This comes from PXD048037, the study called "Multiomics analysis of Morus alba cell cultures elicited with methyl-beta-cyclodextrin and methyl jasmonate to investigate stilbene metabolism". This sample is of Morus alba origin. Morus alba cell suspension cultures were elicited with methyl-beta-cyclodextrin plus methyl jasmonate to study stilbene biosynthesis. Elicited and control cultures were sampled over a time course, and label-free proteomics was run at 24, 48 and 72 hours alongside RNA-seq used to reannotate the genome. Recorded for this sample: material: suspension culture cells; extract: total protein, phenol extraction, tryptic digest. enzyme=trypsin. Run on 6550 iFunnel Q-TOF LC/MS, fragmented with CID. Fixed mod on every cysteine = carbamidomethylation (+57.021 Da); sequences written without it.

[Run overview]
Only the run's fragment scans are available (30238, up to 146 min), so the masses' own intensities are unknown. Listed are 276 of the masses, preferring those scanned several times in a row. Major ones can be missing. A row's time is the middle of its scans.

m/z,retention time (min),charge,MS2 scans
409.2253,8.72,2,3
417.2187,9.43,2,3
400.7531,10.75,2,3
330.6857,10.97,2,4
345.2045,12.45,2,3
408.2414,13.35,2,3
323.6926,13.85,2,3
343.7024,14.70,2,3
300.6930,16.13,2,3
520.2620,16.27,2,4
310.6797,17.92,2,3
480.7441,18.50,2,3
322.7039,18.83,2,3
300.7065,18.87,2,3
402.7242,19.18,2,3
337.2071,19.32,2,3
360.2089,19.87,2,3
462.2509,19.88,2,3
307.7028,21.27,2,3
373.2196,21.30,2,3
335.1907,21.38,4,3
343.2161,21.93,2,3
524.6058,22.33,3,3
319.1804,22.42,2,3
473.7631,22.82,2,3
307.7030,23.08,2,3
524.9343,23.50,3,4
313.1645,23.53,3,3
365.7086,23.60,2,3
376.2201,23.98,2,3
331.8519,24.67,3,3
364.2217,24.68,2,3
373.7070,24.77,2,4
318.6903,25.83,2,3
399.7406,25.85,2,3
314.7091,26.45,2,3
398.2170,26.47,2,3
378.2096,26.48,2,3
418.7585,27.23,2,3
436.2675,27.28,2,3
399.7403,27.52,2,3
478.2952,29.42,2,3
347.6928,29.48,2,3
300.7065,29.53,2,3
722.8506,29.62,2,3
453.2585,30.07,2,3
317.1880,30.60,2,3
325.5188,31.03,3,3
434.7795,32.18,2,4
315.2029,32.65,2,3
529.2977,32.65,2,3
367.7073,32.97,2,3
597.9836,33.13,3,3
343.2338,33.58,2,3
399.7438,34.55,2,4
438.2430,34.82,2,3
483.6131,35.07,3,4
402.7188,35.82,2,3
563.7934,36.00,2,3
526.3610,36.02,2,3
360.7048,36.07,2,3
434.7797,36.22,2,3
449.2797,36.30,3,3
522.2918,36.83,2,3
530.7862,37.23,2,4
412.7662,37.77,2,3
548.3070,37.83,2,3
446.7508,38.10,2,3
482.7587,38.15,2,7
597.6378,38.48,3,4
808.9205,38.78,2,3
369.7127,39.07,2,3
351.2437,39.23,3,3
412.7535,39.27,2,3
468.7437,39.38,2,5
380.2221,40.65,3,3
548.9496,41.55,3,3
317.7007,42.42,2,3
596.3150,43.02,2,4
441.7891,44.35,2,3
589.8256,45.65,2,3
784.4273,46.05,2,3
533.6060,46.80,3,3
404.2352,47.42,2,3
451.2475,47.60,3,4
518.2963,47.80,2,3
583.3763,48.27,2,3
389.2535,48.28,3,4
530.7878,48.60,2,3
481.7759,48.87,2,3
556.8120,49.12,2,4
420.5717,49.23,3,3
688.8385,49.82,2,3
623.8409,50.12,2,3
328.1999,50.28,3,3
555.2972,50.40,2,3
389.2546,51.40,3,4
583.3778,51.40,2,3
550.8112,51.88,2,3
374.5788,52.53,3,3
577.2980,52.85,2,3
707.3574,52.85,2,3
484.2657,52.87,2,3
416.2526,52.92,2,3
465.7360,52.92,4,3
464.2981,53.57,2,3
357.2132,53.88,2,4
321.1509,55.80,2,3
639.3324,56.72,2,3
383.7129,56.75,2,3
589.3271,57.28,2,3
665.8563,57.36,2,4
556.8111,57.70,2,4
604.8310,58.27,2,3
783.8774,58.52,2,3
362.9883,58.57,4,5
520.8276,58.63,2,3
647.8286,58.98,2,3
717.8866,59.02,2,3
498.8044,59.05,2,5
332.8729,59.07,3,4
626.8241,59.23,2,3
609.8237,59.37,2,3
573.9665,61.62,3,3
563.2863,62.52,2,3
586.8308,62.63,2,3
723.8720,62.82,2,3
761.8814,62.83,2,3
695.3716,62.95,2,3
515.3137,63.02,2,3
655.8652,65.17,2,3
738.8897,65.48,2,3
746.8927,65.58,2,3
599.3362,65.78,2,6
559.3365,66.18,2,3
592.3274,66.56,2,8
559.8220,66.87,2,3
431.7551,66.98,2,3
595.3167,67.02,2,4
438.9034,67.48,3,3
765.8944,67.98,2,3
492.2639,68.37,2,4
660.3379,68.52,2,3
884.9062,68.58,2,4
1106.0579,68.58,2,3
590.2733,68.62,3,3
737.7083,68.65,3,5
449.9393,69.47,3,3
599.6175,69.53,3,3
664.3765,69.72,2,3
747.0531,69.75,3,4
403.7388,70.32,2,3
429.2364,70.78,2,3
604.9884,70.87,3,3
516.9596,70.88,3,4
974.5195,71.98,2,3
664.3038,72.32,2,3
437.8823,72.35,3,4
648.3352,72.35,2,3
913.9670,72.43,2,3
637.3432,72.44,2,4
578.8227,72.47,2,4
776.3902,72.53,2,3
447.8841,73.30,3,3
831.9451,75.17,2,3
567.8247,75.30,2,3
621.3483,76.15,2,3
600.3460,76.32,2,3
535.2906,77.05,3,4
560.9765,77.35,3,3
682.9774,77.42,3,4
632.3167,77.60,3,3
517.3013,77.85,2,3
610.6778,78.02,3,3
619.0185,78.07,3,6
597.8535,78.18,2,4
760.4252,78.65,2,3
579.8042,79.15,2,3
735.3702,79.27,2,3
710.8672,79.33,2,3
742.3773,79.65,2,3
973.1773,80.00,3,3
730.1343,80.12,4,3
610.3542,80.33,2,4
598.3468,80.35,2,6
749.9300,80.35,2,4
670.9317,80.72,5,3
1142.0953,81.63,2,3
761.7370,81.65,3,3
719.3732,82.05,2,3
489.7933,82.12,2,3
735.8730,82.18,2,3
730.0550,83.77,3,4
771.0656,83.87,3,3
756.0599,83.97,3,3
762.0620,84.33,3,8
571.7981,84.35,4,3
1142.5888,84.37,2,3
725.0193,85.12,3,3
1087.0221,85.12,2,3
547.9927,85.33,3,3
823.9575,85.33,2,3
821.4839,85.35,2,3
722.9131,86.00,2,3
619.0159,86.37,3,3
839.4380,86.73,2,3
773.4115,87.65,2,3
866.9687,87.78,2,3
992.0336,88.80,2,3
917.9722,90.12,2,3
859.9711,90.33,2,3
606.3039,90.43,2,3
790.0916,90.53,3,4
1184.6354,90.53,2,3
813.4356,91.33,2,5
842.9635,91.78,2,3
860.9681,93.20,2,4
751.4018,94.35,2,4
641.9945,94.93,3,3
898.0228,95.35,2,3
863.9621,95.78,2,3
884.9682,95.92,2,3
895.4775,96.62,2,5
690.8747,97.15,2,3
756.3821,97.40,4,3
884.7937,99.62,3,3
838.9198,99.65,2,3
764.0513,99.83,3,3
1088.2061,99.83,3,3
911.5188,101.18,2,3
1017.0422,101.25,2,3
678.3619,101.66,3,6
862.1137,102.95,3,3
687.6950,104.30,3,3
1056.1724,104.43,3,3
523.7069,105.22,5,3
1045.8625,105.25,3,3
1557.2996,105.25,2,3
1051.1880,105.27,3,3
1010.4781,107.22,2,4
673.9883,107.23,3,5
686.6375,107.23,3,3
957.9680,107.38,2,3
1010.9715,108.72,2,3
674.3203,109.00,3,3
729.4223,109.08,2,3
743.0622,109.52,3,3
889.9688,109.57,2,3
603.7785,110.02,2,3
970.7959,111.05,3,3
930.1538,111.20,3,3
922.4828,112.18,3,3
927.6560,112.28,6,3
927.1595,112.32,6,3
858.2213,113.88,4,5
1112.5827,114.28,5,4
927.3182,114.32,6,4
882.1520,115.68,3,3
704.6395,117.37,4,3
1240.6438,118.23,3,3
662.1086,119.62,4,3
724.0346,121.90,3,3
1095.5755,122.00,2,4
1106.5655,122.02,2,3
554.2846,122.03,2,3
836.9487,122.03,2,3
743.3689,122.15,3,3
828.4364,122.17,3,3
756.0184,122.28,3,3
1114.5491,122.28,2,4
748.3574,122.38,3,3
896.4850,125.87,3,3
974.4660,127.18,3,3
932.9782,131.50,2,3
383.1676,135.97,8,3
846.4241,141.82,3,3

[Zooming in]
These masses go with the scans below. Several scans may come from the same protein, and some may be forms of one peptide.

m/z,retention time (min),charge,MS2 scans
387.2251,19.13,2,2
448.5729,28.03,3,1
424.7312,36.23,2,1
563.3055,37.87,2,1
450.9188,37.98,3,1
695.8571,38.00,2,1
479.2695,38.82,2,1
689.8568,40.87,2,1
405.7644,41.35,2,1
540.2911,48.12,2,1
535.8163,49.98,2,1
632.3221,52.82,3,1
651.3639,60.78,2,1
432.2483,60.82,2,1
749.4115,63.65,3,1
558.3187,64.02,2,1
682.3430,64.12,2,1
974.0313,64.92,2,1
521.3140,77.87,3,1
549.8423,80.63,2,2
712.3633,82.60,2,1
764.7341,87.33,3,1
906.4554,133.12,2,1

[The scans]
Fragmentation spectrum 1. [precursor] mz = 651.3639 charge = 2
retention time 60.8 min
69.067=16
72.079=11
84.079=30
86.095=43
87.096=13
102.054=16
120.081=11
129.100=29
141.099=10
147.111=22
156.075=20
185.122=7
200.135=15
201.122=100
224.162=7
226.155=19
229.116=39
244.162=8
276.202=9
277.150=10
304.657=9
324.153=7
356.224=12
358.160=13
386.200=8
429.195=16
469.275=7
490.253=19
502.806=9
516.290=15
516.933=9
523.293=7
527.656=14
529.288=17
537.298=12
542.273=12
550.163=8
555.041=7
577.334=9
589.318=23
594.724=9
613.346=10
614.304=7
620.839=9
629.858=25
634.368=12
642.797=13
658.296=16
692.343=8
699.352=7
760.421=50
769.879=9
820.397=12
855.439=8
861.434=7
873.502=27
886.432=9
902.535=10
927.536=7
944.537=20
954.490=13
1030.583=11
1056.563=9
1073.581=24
Possible sequences: {"IDEALSSPVSRK": 0.90}
Annotated peaks: 72.079 [immonium V]; 84.079 [immonium K-NH3]; 86.095 [immonium L/I]; 102.054 [immonium E]; 129.100 [y1-H2O]; 147.111 [y1]; 201.122 [a2]; 229.116 [b2]; 358.160 [b3]; 429.195 [b4]; 537.298 [y10^2]; 542.273 [b5]; 760.421 [y7]; 873.502 [y8]; 927.536 [y9-NH3]; 944.537 [y9]; 1056.563 [y10-NH3]; 1073.581 [y10]

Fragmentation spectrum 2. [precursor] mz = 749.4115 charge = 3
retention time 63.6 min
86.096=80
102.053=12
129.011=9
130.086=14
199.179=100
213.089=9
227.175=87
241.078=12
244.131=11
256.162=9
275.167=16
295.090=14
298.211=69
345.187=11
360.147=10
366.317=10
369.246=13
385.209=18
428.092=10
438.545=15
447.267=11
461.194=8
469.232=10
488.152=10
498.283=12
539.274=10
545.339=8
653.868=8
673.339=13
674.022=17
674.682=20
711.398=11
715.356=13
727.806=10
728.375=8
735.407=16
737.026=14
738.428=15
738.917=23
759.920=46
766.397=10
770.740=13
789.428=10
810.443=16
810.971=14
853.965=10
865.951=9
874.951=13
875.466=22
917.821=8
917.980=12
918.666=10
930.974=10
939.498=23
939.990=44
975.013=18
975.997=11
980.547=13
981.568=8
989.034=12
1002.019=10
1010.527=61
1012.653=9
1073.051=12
Possible sequences: {"LIAAEETPDGGLVGHLQVK(carb)QK": 0.70, "LIAAEETPDGGLVGHLQVKQK(carb)": 0.15}
The peaks do not settle the modification site.
Annotated peaks, taking the likeliest candidate: 86.096 [immonium L/I]; 130.086 [y1-NH3]; 199.179 [a2]; 227.175 [b2]; 275.167 [y2]; 298.211 [b3]; 369.246 [b4]; 385.209 [int(IAAE)]; 498.283 [b5]; 545.339 [y4]; 674.022 [y19^3]; 711.398 [y13^2]; 728.375 [b7]; 759.920 [y14^2]; 810.443 [y15^2]; 865.951 [y16-H2O^2]; 874.951 [y16^2]; 930.974 [y17-NH3^2]; 939.498 [y17^2]; 975.013 [y18^2]; 980.547 [y8]; 1002.019 [y19-NH3^2]; 1010.527 [y19^2]

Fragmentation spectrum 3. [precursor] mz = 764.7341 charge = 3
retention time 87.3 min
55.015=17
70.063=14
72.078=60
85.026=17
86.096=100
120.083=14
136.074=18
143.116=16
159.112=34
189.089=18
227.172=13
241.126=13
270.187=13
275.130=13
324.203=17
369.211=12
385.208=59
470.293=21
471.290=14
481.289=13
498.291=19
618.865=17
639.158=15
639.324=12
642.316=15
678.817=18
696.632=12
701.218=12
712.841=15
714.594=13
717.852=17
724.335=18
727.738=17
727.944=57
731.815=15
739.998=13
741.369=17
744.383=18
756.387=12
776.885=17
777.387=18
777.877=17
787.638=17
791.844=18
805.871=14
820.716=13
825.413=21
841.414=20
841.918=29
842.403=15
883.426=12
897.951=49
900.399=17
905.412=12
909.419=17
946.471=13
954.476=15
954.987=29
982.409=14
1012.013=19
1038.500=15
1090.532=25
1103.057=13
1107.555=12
Possible sequences: {"LGVDIIEAGFPAASKDDFEAVK": 0.90}
Annotated peaks: 70.063 [immonium P]; 72.078 [immonium V]; 86.096 [immonium L/I]; 120.083 [immonium F]; 143.116 [a2]; 159.112 [y3^2]; 270.187 [b3]; 385.208 [b4]; 498.291 [b5]; 639.324 [y12^2]; 741.369 [y14^2]; 776.885 [y15^2]; 777.387 [y15^2 M+1]; 841.414 [y16^2]; 841.918 [b17-NH3^2]; 897.951 [y17^2]; 954.476 [y18^2]; 1012.013 [y19^2]; 1038.500 [y9]

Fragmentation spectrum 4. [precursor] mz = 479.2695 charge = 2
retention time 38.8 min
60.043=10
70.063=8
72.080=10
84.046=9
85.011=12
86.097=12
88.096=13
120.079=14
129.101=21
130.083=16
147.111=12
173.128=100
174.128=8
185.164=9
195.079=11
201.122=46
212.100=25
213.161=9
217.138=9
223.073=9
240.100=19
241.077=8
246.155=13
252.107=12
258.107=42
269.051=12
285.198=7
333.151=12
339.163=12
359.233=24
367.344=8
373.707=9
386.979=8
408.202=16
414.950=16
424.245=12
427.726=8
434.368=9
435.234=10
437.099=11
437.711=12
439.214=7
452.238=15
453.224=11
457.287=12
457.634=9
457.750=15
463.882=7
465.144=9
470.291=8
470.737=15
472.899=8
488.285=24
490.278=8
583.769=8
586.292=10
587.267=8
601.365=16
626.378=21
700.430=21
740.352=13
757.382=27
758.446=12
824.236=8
Possible sequences: {"EQVIEIAR": 0.90}
Annotated peaks: 72.080 [immonium V]; 86.097 [immonium L/I]; 240.100 [b2-H2O]; 241.077 [b2-NH3]; 246.155 [y2]; 258.107 [b2]; 339.163 [b3-H2O]; 359.233 [y3]; 488.285 [y4]; 601.365 [y5]; 700.430 [y6]

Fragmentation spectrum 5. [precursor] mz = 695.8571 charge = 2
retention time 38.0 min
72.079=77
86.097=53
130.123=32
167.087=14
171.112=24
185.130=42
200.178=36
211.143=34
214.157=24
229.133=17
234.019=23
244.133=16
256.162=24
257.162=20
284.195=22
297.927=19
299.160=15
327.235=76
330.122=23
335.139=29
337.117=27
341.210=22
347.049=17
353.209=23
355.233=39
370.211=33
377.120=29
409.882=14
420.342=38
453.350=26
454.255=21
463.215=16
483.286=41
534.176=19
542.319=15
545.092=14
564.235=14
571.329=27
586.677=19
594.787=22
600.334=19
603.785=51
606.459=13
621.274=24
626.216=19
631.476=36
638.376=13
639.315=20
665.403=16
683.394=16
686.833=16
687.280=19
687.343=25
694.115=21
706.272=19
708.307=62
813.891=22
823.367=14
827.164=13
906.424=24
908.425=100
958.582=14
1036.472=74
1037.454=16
Possible sequences: {"IAAVQSLSGTGACR": 0.99}
Annotated peaks: 72.079 [immonium V]; 86.097 [immonium L/I]; 185.130 [b2]; 256.162 [b3]; 327.235 [a4]; 355.233 [b4]; 463.215 [y4]; 483.286 [b5]; 594.787 [y12-H2O^2]; 621.274 [y6]; 639.315 [y13^2]; 665.403 [b7-H2O]; 687.343 [precursor-NH3^2]; 708.307 [y7]; 908.425 [y9]; 1036.472 [y10]

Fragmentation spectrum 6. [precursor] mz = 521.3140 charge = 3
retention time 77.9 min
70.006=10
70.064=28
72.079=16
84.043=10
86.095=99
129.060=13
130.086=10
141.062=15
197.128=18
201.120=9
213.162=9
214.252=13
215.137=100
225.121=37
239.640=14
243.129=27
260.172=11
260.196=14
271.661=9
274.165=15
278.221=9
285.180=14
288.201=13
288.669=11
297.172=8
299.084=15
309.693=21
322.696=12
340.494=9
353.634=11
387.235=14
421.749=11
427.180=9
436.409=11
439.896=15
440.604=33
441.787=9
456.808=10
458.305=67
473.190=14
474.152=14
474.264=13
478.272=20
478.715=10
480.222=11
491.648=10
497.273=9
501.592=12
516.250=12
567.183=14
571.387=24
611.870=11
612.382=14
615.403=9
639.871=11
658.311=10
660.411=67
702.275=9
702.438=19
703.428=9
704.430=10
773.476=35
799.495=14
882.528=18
Possible sequences: {"ELPRPPVASLELIK": 0.99}
Annotated peaks: 70.064 [immonium P]; 72.079 [immonium V]; 84.043 [immonium E-H2O]; 86.095 [immonium L/I]; 130.086 [y1-NH3]; 197.128 [int(PV)]; 201.120 [int(SL)]; 215.137 [a2]; 225.121 [b2-H2O]; 239.640 [b4-H2O^2]; 243.129 [b2]; 260.196 [y2]; 297.172 [b5^2]; 387.235 [y7^2]; 421.749 [b8-H2O^2]; 440.604 [y12^3]; 474.264 [b9^2]; 478.272 [b4-H2O]; 611.870 [y11^2]; 615.403 [y5]; 660.411 [y12^2]; 702.438 [y6]; 773.476 [y7]

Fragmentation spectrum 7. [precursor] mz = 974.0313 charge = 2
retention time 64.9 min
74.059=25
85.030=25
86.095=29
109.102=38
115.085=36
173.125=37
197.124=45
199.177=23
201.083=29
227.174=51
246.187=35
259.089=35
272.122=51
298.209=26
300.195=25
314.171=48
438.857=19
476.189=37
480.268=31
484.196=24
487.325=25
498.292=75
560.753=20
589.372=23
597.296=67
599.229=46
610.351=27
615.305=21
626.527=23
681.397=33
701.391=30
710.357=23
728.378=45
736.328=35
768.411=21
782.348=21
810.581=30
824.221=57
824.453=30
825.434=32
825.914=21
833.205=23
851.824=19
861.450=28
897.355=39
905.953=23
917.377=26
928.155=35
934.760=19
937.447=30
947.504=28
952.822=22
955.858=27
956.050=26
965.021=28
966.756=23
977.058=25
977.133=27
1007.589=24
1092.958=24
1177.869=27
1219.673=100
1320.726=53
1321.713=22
Possible sequences: {"LIAAEETPDGGLVGHLQVK": 0.99}
Annotated peaks: 74.059 [immonium T]; 86.095 [immonium L/I]; 199.177 [a2]; 227.174 [b2]; 272.122 [int(AAE)]; 298.209 [b3]; 487.325 [y4]; 498.292 [b5]; 610.351 [y12^2]; 681.397 [y6]; 728.378 [b7]; 825.434 [b8]; 965.021 [precursor-H2O^2]; 1007.589 [y10]; 1219.673 [y12]; 1320.726 [y13]

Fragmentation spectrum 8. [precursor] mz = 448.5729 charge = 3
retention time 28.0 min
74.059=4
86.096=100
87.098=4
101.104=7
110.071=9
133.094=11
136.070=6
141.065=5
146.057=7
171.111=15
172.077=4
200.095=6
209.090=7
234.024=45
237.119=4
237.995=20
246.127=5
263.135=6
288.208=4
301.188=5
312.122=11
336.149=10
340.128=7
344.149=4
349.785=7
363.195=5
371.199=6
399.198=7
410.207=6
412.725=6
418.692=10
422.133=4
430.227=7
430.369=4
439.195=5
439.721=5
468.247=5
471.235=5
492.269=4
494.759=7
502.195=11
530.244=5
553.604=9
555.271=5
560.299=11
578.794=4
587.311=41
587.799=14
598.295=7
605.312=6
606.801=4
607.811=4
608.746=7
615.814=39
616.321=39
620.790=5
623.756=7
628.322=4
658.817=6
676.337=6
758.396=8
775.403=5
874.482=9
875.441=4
Possible sequences: {"LGGGANVVAHGYTK": 0.99}
Annotated peaks: 74.059 [y1^2]; 86.096 [immonium L/I]; 87.098 [immonium L/I M+1]; 110.071 [immonium H]; 171.111 [b2]; 430.227 [b10-NH3^2]; 468.247 [y4]; 494.759 [y9^2]; 578.794 [y12-NH3^2]; 587.311 [y12^2]; 605.312 [y5]; 606.801 [y13-H2O^2]; 615.814 [y13^2]; 676.337 [y6]; 758.396 [y7-NH3]; 775.403 [y7]; 874.482 [y8]

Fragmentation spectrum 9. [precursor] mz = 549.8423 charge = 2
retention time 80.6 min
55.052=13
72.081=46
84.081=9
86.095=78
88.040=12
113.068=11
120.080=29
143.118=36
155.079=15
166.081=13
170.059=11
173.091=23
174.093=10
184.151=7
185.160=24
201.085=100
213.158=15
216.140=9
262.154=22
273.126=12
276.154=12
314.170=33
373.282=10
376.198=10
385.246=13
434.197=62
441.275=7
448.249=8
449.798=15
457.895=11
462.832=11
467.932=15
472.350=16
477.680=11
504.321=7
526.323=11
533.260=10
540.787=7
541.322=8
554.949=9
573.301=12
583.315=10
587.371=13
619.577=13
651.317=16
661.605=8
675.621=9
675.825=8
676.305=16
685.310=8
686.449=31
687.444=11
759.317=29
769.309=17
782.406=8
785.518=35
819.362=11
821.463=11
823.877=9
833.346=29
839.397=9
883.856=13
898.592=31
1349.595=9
Possible sequences: {"AELVVDVLIK": 0.99}
Annotated peaks: 72.081 [immonium V]; 84.081 [immonium K-NH3]; 86.095 [immonium L/I]; 88.040 [immonium D]; 173.091 [a2]; 201.085 [b2]; 314.170 [b3]; 373.282 [y3]; 449.798 [y8^2]; 472.350 [y4]; 541.322 [precursor-NH3^2]; 587.371 [y5]; 686.449 [y6]; 785.518 [y7]; 821.463 [b8-H2O]; 898.592 [y8]

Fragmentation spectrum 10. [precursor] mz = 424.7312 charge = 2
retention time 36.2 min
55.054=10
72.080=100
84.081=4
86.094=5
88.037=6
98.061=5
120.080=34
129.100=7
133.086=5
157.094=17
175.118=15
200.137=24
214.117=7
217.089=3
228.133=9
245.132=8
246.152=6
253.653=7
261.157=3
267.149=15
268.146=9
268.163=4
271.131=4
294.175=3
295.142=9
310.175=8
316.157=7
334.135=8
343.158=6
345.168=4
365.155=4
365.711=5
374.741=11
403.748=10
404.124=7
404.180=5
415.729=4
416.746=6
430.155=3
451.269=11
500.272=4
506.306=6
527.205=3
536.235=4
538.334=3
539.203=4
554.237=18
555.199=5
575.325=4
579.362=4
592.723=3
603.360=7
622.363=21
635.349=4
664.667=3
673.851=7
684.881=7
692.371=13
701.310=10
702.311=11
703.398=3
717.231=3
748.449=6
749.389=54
Possible sequences: {"VGGEFLAR": 0.90}
Annotated peaks: 72.080 [immonium V]; 86.094 [immonium L/I]; 120.080 [immonium F]; 129.100 [a2]; 157.094 [b2]; 175.118 [y1]; 214.117 [b3]; 246.152 [y2]; 253.653 [y4^2]; 261.157 [int(FL)]; 334.135 [int(GEF)]; 343.158 [b4]; 415.729 [precursor-H2O^2]; 506.306 [y4]; 635.349 [y5]; 692.371 [y6]; 749.389 [y7]

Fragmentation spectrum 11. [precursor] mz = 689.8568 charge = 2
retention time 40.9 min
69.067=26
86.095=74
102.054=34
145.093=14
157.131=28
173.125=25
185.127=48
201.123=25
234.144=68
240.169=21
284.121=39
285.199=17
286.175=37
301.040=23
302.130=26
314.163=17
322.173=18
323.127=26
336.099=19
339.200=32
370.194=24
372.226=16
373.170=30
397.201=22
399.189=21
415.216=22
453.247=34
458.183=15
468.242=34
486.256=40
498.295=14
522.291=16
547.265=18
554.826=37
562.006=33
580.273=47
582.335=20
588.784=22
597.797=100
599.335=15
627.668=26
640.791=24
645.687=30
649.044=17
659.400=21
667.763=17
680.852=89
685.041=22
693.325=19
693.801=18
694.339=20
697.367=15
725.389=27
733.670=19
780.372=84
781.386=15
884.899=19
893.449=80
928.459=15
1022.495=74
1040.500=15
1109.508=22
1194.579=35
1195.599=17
Possible sequences: {"IATAELSGDSLSSK": 0.90}
Annotated peaks: 86.095 [immonium L/I]; 102.054 [immonium E]; 157.131 [a2]; 185.127 [b2]; 201.123 [int(LS)]; 234.144 [y2]; 286.175 [b3]; 339.200 [b4-H2O]; 373.170 [int(ATAE)]; 415.216 [int(TAEL)]; 468.242 [b5-H2O]; 486.256 [b5]; 547.265 [y11^2]; 588.784 [y12-H2O^2]; 597.797 [y12^2]; 599.335 [b6]; 680.852 [precursor-H2O^2]; 725.389 [b8-H2O]; 780.372 [y8]; 893.449 [y9]; 1022.495 [y10]; 1194.579 [y12]

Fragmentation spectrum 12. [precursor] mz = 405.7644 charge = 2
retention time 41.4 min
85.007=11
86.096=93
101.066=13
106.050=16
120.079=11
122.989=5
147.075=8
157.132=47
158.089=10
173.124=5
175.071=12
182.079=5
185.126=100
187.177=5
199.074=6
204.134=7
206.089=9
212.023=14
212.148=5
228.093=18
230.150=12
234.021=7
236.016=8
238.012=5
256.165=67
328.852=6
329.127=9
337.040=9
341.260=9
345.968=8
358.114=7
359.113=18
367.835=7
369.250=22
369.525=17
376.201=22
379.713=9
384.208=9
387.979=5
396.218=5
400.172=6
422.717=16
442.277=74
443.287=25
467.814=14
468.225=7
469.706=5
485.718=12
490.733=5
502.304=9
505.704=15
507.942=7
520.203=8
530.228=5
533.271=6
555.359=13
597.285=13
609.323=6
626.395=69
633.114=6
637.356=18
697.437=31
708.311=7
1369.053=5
Possible sequences: {"LAAIPVAR": 0.95}
Annotated peaks: 86.096 [immonium L/I]; 157.132 [a2]; 185.126 [b2]; 256.165 [b3]; 369.250 [b4]; 442.277 [y4]; 555.359 [y5]; 626.395 [y6]; 697.437 [y7]

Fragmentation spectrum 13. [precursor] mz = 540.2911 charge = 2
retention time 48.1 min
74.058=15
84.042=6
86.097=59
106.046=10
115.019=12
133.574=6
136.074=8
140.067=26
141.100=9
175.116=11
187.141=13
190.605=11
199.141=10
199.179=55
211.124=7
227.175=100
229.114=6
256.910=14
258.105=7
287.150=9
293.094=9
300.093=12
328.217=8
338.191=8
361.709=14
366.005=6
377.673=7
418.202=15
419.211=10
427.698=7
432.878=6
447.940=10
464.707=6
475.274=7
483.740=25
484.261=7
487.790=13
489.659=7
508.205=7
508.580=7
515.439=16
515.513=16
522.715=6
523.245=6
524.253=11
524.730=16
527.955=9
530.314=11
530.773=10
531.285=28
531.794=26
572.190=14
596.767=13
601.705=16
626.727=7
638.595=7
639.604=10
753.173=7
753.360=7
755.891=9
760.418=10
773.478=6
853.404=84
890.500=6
Possible sequences: {"ILTDGYELR": 0.90}
Annotated peaks: 74.058 [immonium T]; 84.042 [immonium E-H2O]; 86.097 [immonium L/I]; 136.074 [immonium Y]; 175.116 [y1]; 199.179 [a2]; 227.175 [b2]; 328.217 [b3]; 483.740 [y8^2]

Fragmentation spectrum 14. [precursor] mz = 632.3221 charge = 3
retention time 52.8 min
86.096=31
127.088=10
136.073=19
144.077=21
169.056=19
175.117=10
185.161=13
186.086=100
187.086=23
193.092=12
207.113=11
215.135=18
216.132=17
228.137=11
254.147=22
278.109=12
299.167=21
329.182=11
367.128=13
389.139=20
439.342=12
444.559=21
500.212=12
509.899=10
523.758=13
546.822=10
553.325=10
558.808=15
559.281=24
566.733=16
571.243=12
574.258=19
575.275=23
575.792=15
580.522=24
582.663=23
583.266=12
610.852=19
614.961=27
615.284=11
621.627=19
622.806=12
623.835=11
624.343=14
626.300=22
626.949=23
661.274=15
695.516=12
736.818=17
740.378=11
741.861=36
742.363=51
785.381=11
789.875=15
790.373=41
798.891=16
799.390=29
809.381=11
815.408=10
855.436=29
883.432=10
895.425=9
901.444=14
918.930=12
Possible sequences: {"ANLNGYLSYHTGQSLEK": 0.90}
Annotated peaks: 86.096 [immonium L/I]; 136.073 [immonium Y]; 186.086 [b2]; 299.167 [b3]; 329.182 [int(QSL)]; 575.275 [y10^2]; 615.284 [b6-H2O]; 622.806 [y11-H2O^2]; 626.300 [precursor-H2O^3]; 741.861 [y13^2]; 742.363 [y13^2 M+1]; 789.875 [y14-H2O^2]; 790.373 [y14-NH3^2]; 798.891 [y14^2]; 799.390 [y14^2 M+1]; 815.408 [b8-H2O]; 855.436 [y15^2]

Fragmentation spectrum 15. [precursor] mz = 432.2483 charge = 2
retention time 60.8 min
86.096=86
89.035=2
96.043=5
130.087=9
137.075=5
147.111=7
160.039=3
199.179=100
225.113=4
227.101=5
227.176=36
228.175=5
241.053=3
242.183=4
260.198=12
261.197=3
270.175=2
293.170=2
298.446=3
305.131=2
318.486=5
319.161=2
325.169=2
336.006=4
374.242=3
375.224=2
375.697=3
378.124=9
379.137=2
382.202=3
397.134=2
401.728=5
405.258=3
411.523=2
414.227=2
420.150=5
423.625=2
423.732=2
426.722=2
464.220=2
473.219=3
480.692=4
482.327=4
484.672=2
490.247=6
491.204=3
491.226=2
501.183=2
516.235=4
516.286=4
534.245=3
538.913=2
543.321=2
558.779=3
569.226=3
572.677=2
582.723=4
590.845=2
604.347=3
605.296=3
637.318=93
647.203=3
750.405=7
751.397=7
Possible sequences: {"LIFDDIK": 0.99}
Annotated peaks: 86.096 [immonium L/I]; 130.087 [y1-NH3]; 147.111 [y1]; 199.179 [a2]; 227.176 [b2]; 260.198 [y2]; 319.161 [y5^2]; 374.242 [b3]; 375.224 [y3]; 423.732 [precursor-NH3^2]; 473.219 [y4-NH3]; 490.247 [y4]; 637.318 [y5]; 750.405 [y6]

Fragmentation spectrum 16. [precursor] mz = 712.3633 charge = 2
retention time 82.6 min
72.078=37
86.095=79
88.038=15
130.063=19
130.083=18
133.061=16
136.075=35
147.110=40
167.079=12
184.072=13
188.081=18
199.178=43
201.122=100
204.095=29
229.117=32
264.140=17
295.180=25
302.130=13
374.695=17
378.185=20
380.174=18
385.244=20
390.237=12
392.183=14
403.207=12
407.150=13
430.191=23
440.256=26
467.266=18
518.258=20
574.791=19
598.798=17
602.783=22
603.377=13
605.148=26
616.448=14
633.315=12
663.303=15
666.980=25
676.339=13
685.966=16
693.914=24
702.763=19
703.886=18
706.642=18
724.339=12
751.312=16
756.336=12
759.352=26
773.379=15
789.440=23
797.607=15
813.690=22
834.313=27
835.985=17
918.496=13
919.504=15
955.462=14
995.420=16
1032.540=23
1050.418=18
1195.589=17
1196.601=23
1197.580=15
Possible sequences: {"DLYNEWTIELK": 0.99}
Annotated peaks: 86.095 [immonium L/I]; 88.038 [a1]; 136.075 [immonium Y]; 147.110 [y1]; 201.122 [a2]; 229.117 [b2]; 392.183 [b3]; 603.377 [y5]; 789.440 [y6]; 918.496 [y7]; 919.504 [y7 M+1]; 1032.540 [y8]; 1195.589 [y9]; 1196.601 [y9 M+1]

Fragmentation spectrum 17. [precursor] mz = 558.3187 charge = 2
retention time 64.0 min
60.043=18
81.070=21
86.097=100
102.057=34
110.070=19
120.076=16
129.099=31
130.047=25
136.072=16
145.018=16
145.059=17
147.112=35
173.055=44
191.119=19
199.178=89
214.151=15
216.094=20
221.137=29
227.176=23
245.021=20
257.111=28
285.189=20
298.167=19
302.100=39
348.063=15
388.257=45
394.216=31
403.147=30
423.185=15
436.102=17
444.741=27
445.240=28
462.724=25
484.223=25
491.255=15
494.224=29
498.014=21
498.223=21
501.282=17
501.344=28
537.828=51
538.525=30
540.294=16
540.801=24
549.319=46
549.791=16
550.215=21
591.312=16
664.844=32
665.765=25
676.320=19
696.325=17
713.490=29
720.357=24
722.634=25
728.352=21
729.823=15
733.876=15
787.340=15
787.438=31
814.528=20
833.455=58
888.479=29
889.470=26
Possible sequences: {"DGETLVLQLK": 0.99}
Annotated peaks: 86.097 [immonium L/I]; 145.059 [a2]; 147.112 [y1]; 173.055 [b2]; 302.100 [b3]; 388.257 [y3]; 403.147 [b4]; 498.223 [b5-H2O]; 501.344 [y4]; 549.319 [precursor-H2O^2]; 713.490 [y6]; 814.528 [y7]

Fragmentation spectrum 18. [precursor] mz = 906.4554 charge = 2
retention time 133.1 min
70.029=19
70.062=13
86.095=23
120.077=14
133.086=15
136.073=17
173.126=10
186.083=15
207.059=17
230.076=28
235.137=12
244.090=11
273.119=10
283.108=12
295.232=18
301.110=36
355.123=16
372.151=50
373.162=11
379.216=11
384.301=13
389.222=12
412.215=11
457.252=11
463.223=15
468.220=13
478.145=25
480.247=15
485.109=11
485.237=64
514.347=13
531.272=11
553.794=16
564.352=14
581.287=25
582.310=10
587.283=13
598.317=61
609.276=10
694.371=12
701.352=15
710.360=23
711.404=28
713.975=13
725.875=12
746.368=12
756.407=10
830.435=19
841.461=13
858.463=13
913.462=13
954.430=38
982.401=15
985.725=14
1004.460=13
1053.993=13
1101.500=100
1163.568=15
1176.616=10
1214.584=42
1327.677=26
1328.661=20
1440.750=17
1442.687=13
Possible sequences: {"DNAALLIFDEVMTGFR": 0.99}
Annotated peaks: 86.095 [immonium L/I]; 230.076 [b2]; 273.119 [a3]; 283.108 [b3-H2O]; 301.110 [b3]; 355.123 [b4-NH3]; 372.151 [b4]; 463.223 [y4-NH3]; 485.237 [b5]; 581.287 [b6-NH3]; 598.317 [b6]; 694.371 [b7-NH3]; 710.360 [y6]; 711.404 [b7]; 756.407 [y13^2]; 858.463 [b8]; 954.430 [y8]; 1101.500 [y9]; 1214.584 [y10]; 1327.677 [y11]; 1440.750 [y12]

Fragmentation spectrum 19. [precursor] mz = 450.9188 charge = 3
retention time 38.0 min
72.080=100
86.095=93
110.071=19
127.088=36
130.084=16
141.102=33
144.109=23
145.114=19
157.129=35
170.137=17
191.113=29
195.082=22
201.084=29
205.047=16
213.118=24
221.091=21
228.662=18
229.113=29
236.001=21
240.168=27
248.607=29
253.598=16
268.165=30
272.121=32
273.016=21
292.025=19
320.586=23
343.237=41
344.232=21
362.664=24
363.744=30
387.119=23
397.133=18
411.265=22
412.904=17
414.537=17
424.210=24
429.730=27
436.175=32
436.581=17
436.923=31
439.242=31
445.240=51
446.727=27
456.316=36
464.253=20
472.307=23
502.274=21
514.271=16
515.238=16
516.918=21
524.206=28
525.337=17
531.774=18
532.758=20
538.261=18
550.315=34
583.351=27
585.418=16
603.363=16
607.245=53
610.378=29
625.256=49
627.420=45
Possible sequences: {"AHGEETVK(carb)IPVK": 0.35}
Annotated peaks: 72.080 [immonium V]; 86.095 [immonium L/I]; 110.071 [immonium H]; 130.084 [y1-NH3]; 228.662 [y4^2]; 343.237 [y3]; 362.664 [b7^2]; 363.744 [y6^2]; 445.240 [precursor-NH3^3]; 456.316 [y4]; 524.206 [b5]; 607.245 [b6-H2O]; 625.256 [b6]; 627.420 [y5]

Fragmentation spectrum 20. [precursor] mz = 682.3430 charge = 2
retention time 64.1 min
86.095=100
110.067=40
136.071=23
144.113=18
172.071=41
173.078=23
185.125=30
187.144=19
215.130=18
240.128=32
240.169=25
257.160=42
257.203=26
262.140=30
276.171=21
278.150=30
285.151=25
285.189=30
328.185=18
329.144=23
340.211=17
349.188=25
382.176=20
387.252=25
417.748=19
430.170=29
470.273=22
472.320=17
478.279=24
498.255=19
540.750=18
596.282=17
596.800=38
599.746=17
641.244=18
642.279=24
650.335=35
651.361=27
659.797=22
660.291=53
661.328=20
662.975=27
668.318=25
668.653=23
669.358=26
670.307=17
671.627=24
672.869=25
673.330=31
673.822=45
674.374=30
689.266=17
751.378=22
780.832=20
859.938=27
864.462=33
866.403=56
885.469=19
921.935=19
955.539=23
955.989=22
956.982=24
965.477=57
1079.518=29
Possible sequences: {"GNINVDTPFGAMK": 0.99}
Annotated peaks: 86.095 [immonium L/I]; 172.071 [b2]; 257.160 [a3]; 278.150 [y2]; 285.151 [b3]; 329.144 [int(NVD)]; 349.188 [y3]; 382.176 [b4-NH3]; 596.800 [y11^2]; 650.335 [y6]; 673.330 [precursor-H2O^2]; 673.822 [precursor-NH3^2]; 751.378 [y7]; 866.403 [y8]; 965.477 [y9]; 1079.518 [y10]

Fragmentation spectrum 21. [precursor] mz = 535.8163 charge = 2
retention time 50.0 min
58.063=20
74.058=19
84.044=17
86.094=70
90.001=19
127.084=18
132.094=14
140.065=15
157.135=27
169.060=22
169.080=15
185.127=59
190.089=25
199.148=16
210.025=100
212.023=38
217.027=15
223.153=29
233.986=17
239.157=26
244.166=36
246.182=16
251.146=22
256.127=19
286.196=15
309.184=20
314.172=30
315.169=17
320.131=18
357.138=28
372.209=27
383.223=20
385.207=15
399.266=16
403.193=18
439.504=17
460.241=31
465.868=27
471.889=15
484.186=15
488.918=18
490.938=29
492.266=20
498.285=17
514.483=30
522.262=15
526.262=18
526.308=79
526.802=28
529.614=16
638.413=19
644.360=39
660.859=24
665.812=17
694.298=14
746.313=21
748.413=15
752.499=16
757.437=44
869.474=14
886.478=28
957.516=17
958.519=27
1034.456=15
Possible sequences: {"LAEIALTDPK": 0.90}
Annotated peaks: 74.058 [immonium T]; 84.044 [immonium E-H2O]; 86.094 [immonium L/I]; 157.135 [a2]; 185.127 [b2]; 244.166 [y2]; 314.172 [b3]; 385.207 [int(AEIA)]; 460.241 [y4]; 498.285 [b5]; 526.802 [precursor-H2O^2]; 644.360 [y6]; 757.437 [y7]; 869.474 [y8-NH3]; 886.478 [y8]; 957.516 [y9]

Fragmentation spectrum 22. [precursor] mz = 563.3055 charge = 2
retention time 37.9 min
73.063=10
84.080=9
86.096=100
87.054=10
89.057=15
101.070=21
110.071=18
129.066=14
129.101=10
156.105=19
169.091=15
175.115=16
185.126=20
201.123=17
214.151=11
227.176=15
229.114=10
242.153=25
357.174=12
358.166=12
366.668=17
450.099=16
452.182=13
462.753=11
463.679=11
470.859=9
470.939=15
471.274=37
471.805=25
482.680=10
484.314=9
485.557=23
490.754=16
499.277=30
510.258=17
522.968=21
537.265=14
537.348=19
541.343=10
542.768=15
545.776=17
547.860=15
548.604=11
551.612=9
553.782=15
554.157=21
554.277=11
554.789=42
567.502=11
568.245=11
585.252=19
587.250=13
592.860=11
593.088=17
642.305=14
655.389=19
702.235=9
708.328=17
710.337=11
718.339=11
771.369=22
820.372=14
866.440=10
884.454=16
Possible sequences: {"GALDNNGPVLR": 0.98}
Annotated peaks: 86.096 [immonium L/I]; 87.054 [immonium N]; 101.070 [a2]; 129.066 [b2]; 214.151 [a3]; 242.153 [b3]; 357.174 [b4]; 490.754 [y9-NH3^2]; 499.277 [y9^2]; 541.343 [y5]; 554.789 [precursor-NH3^2]; 568.245 [b6-NH3]; 585.252 [b6]; 655.389 [y6]; 866.440 [y8-H2O]; 884.454 [y8]

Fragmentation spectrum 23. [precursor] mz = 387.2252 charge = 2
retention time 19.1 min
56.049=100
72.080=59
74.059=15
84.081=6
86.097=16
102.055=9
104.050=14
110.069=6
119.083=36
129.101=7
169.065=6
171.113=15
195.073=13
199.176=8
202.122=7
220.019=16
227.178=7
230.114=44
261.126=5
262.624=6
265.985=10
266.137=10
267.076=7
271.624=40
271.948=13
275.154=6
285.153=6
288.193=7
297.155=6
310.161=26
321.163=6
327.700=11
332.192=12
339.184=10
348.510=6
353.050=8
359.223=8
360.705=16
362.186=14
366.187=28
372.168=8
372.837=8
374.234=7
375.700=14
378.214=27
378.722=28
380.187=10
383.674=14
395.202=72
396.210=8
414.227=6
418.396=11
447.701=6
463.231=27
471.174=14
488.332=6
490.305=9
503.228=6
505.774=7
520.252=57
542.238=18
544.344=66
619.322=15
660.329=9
Possible sequences: {"TQGLIGGK": 0.60}
Annotated peaks: 74.059 [a1]; 84.081 [immonium K-NH3]; 86.097 [immonium L/I]; 129.101 [y1-H2O]; 202.122 [a2]; 230.114 [b2]; 374.234 [y4]; 378.722 [precursor-NH3^2]; 544.344 [y6]

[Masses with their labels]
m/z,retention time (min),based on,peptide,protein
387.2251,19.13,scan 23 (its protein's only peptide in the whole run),TQGLIGGK (uncertain),"Succinate-semialdehyde dehydrogenase (W9RD35), if the peptide is right (rests on one peptide)"
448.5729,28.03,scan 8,LGGGANVVAHGYTK,Putative aquaporin PIP1-4 (W9QHC5)
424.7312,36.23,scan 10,VGGEFLAR,Aspartate aminotransferase (W9S171)
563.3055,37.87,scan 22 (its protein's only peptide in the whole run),GALDNNGPVLR,Mitochondrial acidic protein MAM33 (W9R795) (rests on one peptide)
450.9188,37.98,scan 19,AHGEETVK(carb)IPVK (only a guess),"Late embryogenesis abundant protein Lea14-A (W9RF40), if the peptide is right"
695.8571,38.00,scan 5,IAAVQSLSGTGACR,Aspartate aminotransferase (W9RZ69)
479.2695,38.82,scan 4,EQVIEIAR,2-isopropylmalate synthase (W9R4M5)
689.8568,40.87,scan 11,IATAELSGDSLSSK,Putative transcription factor PosF21 (W9QZU9)
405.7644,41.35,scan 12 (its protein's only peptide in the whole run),LAAIPVAR,RNA helicase (W9R868) (rests on one peptide)
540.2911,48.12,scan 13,ILTDGYELR,Cell division cycle 5-like protein (W9RI03)
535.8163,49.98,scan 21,LAEIALTDPK,Putative transcription factor PosF21 (W9QZU9)
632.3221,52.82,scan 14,ANLNGYLSYHTGQSLEK,ATP-dependent Clp protease proteolytic subunit (W9QCW7)
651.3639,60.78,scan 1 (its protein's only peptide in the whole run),IDEALSSPVSRK,Uncharacterized protein (W9QT18) (rests on one peptide)
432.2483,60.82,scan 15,LIFDDIK,Late embryogenesis abundant protein Lea14-A (W9RF40)
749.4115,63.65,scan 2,LIAAEETPDGGLVGHLQVK(carb)QK (site uncertain),alpha-D-xyloside xylohydrolase (W9SB70)
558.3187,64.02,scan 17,DGETLVLQLK,NECAP PHear domain-containing protein (W9RYM3)
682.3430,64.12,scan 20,GNINVDTPFGAMK,Late embryogenesis abundant protein Lea14-A (W9RF40)
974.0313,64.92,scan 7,LIAAEETPDGGLVGHLQVK,alpha-D-xyloside xylohydrolase (W9SB70)
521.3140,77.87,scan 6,ELPRPPVASLELIK,Cell division cycle 5-like protein (W9RI03)
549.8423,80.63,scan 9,AELVVDVLIK,Late embryogenesis abundant protein Lea14-A (W9RF40)
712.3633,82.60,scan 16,DLYNEWTIELK,Aspartate aminotransferase (W9S171)
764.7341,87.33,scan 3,LGVDIIEAGFPAASKDDFEAVK,2-isopropylmalate synthase (W9R4M5)
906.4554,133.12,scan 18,DNAALLIFDEVMTGFR,"glutamate-1-semialdehyde 2,1-aminomutase (W9R5H4)"

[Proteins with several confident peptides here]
- Scans 2 and 7: 2 peptides of alpha-D-xyloside xylohydrolase (L484_014667, W9SB70, Morus notabilis). These scans cover residues 40-60 of its 932 residues.
- Scans 3 and 4: 2 peptides of 2-isopropylmalate synthase (L484_024708, W9R4M5, Morus notabilis). These scans cover residues 128-149 and 214-221 of its 637 residues.
- Scans 6 and 13: 2 peptides of Cell division cycle 5-like protein (L484_024515, W9RI03, Morus notabilis). These scans cover residues 541-554 and 721-729 of its 966 residues.
- Scans 9, 15 and 20: 3 peptides of Late embryogenesis abundant protein Lea14-A (L484_020339, W9RF40, Morus notabilis). These scans cover residues 76-85, 133-139 and 283-295 of its 367 residues. Scan 19 may belong here too.
- Scans 10 and 16: 2 peptides of Aspartate aminotransferase (L484_007268, W9S171, Morus notabilis). These scans cover residues 171-178 and 365-375 of its 463 residues.
- Scans 11 and 21: 2 peptides of Putative transcription factor PosF21 (L484_012251, W9QZU9, Morus notabilis). These scans cover residues 360-369 and 460-473 of its 529 residues.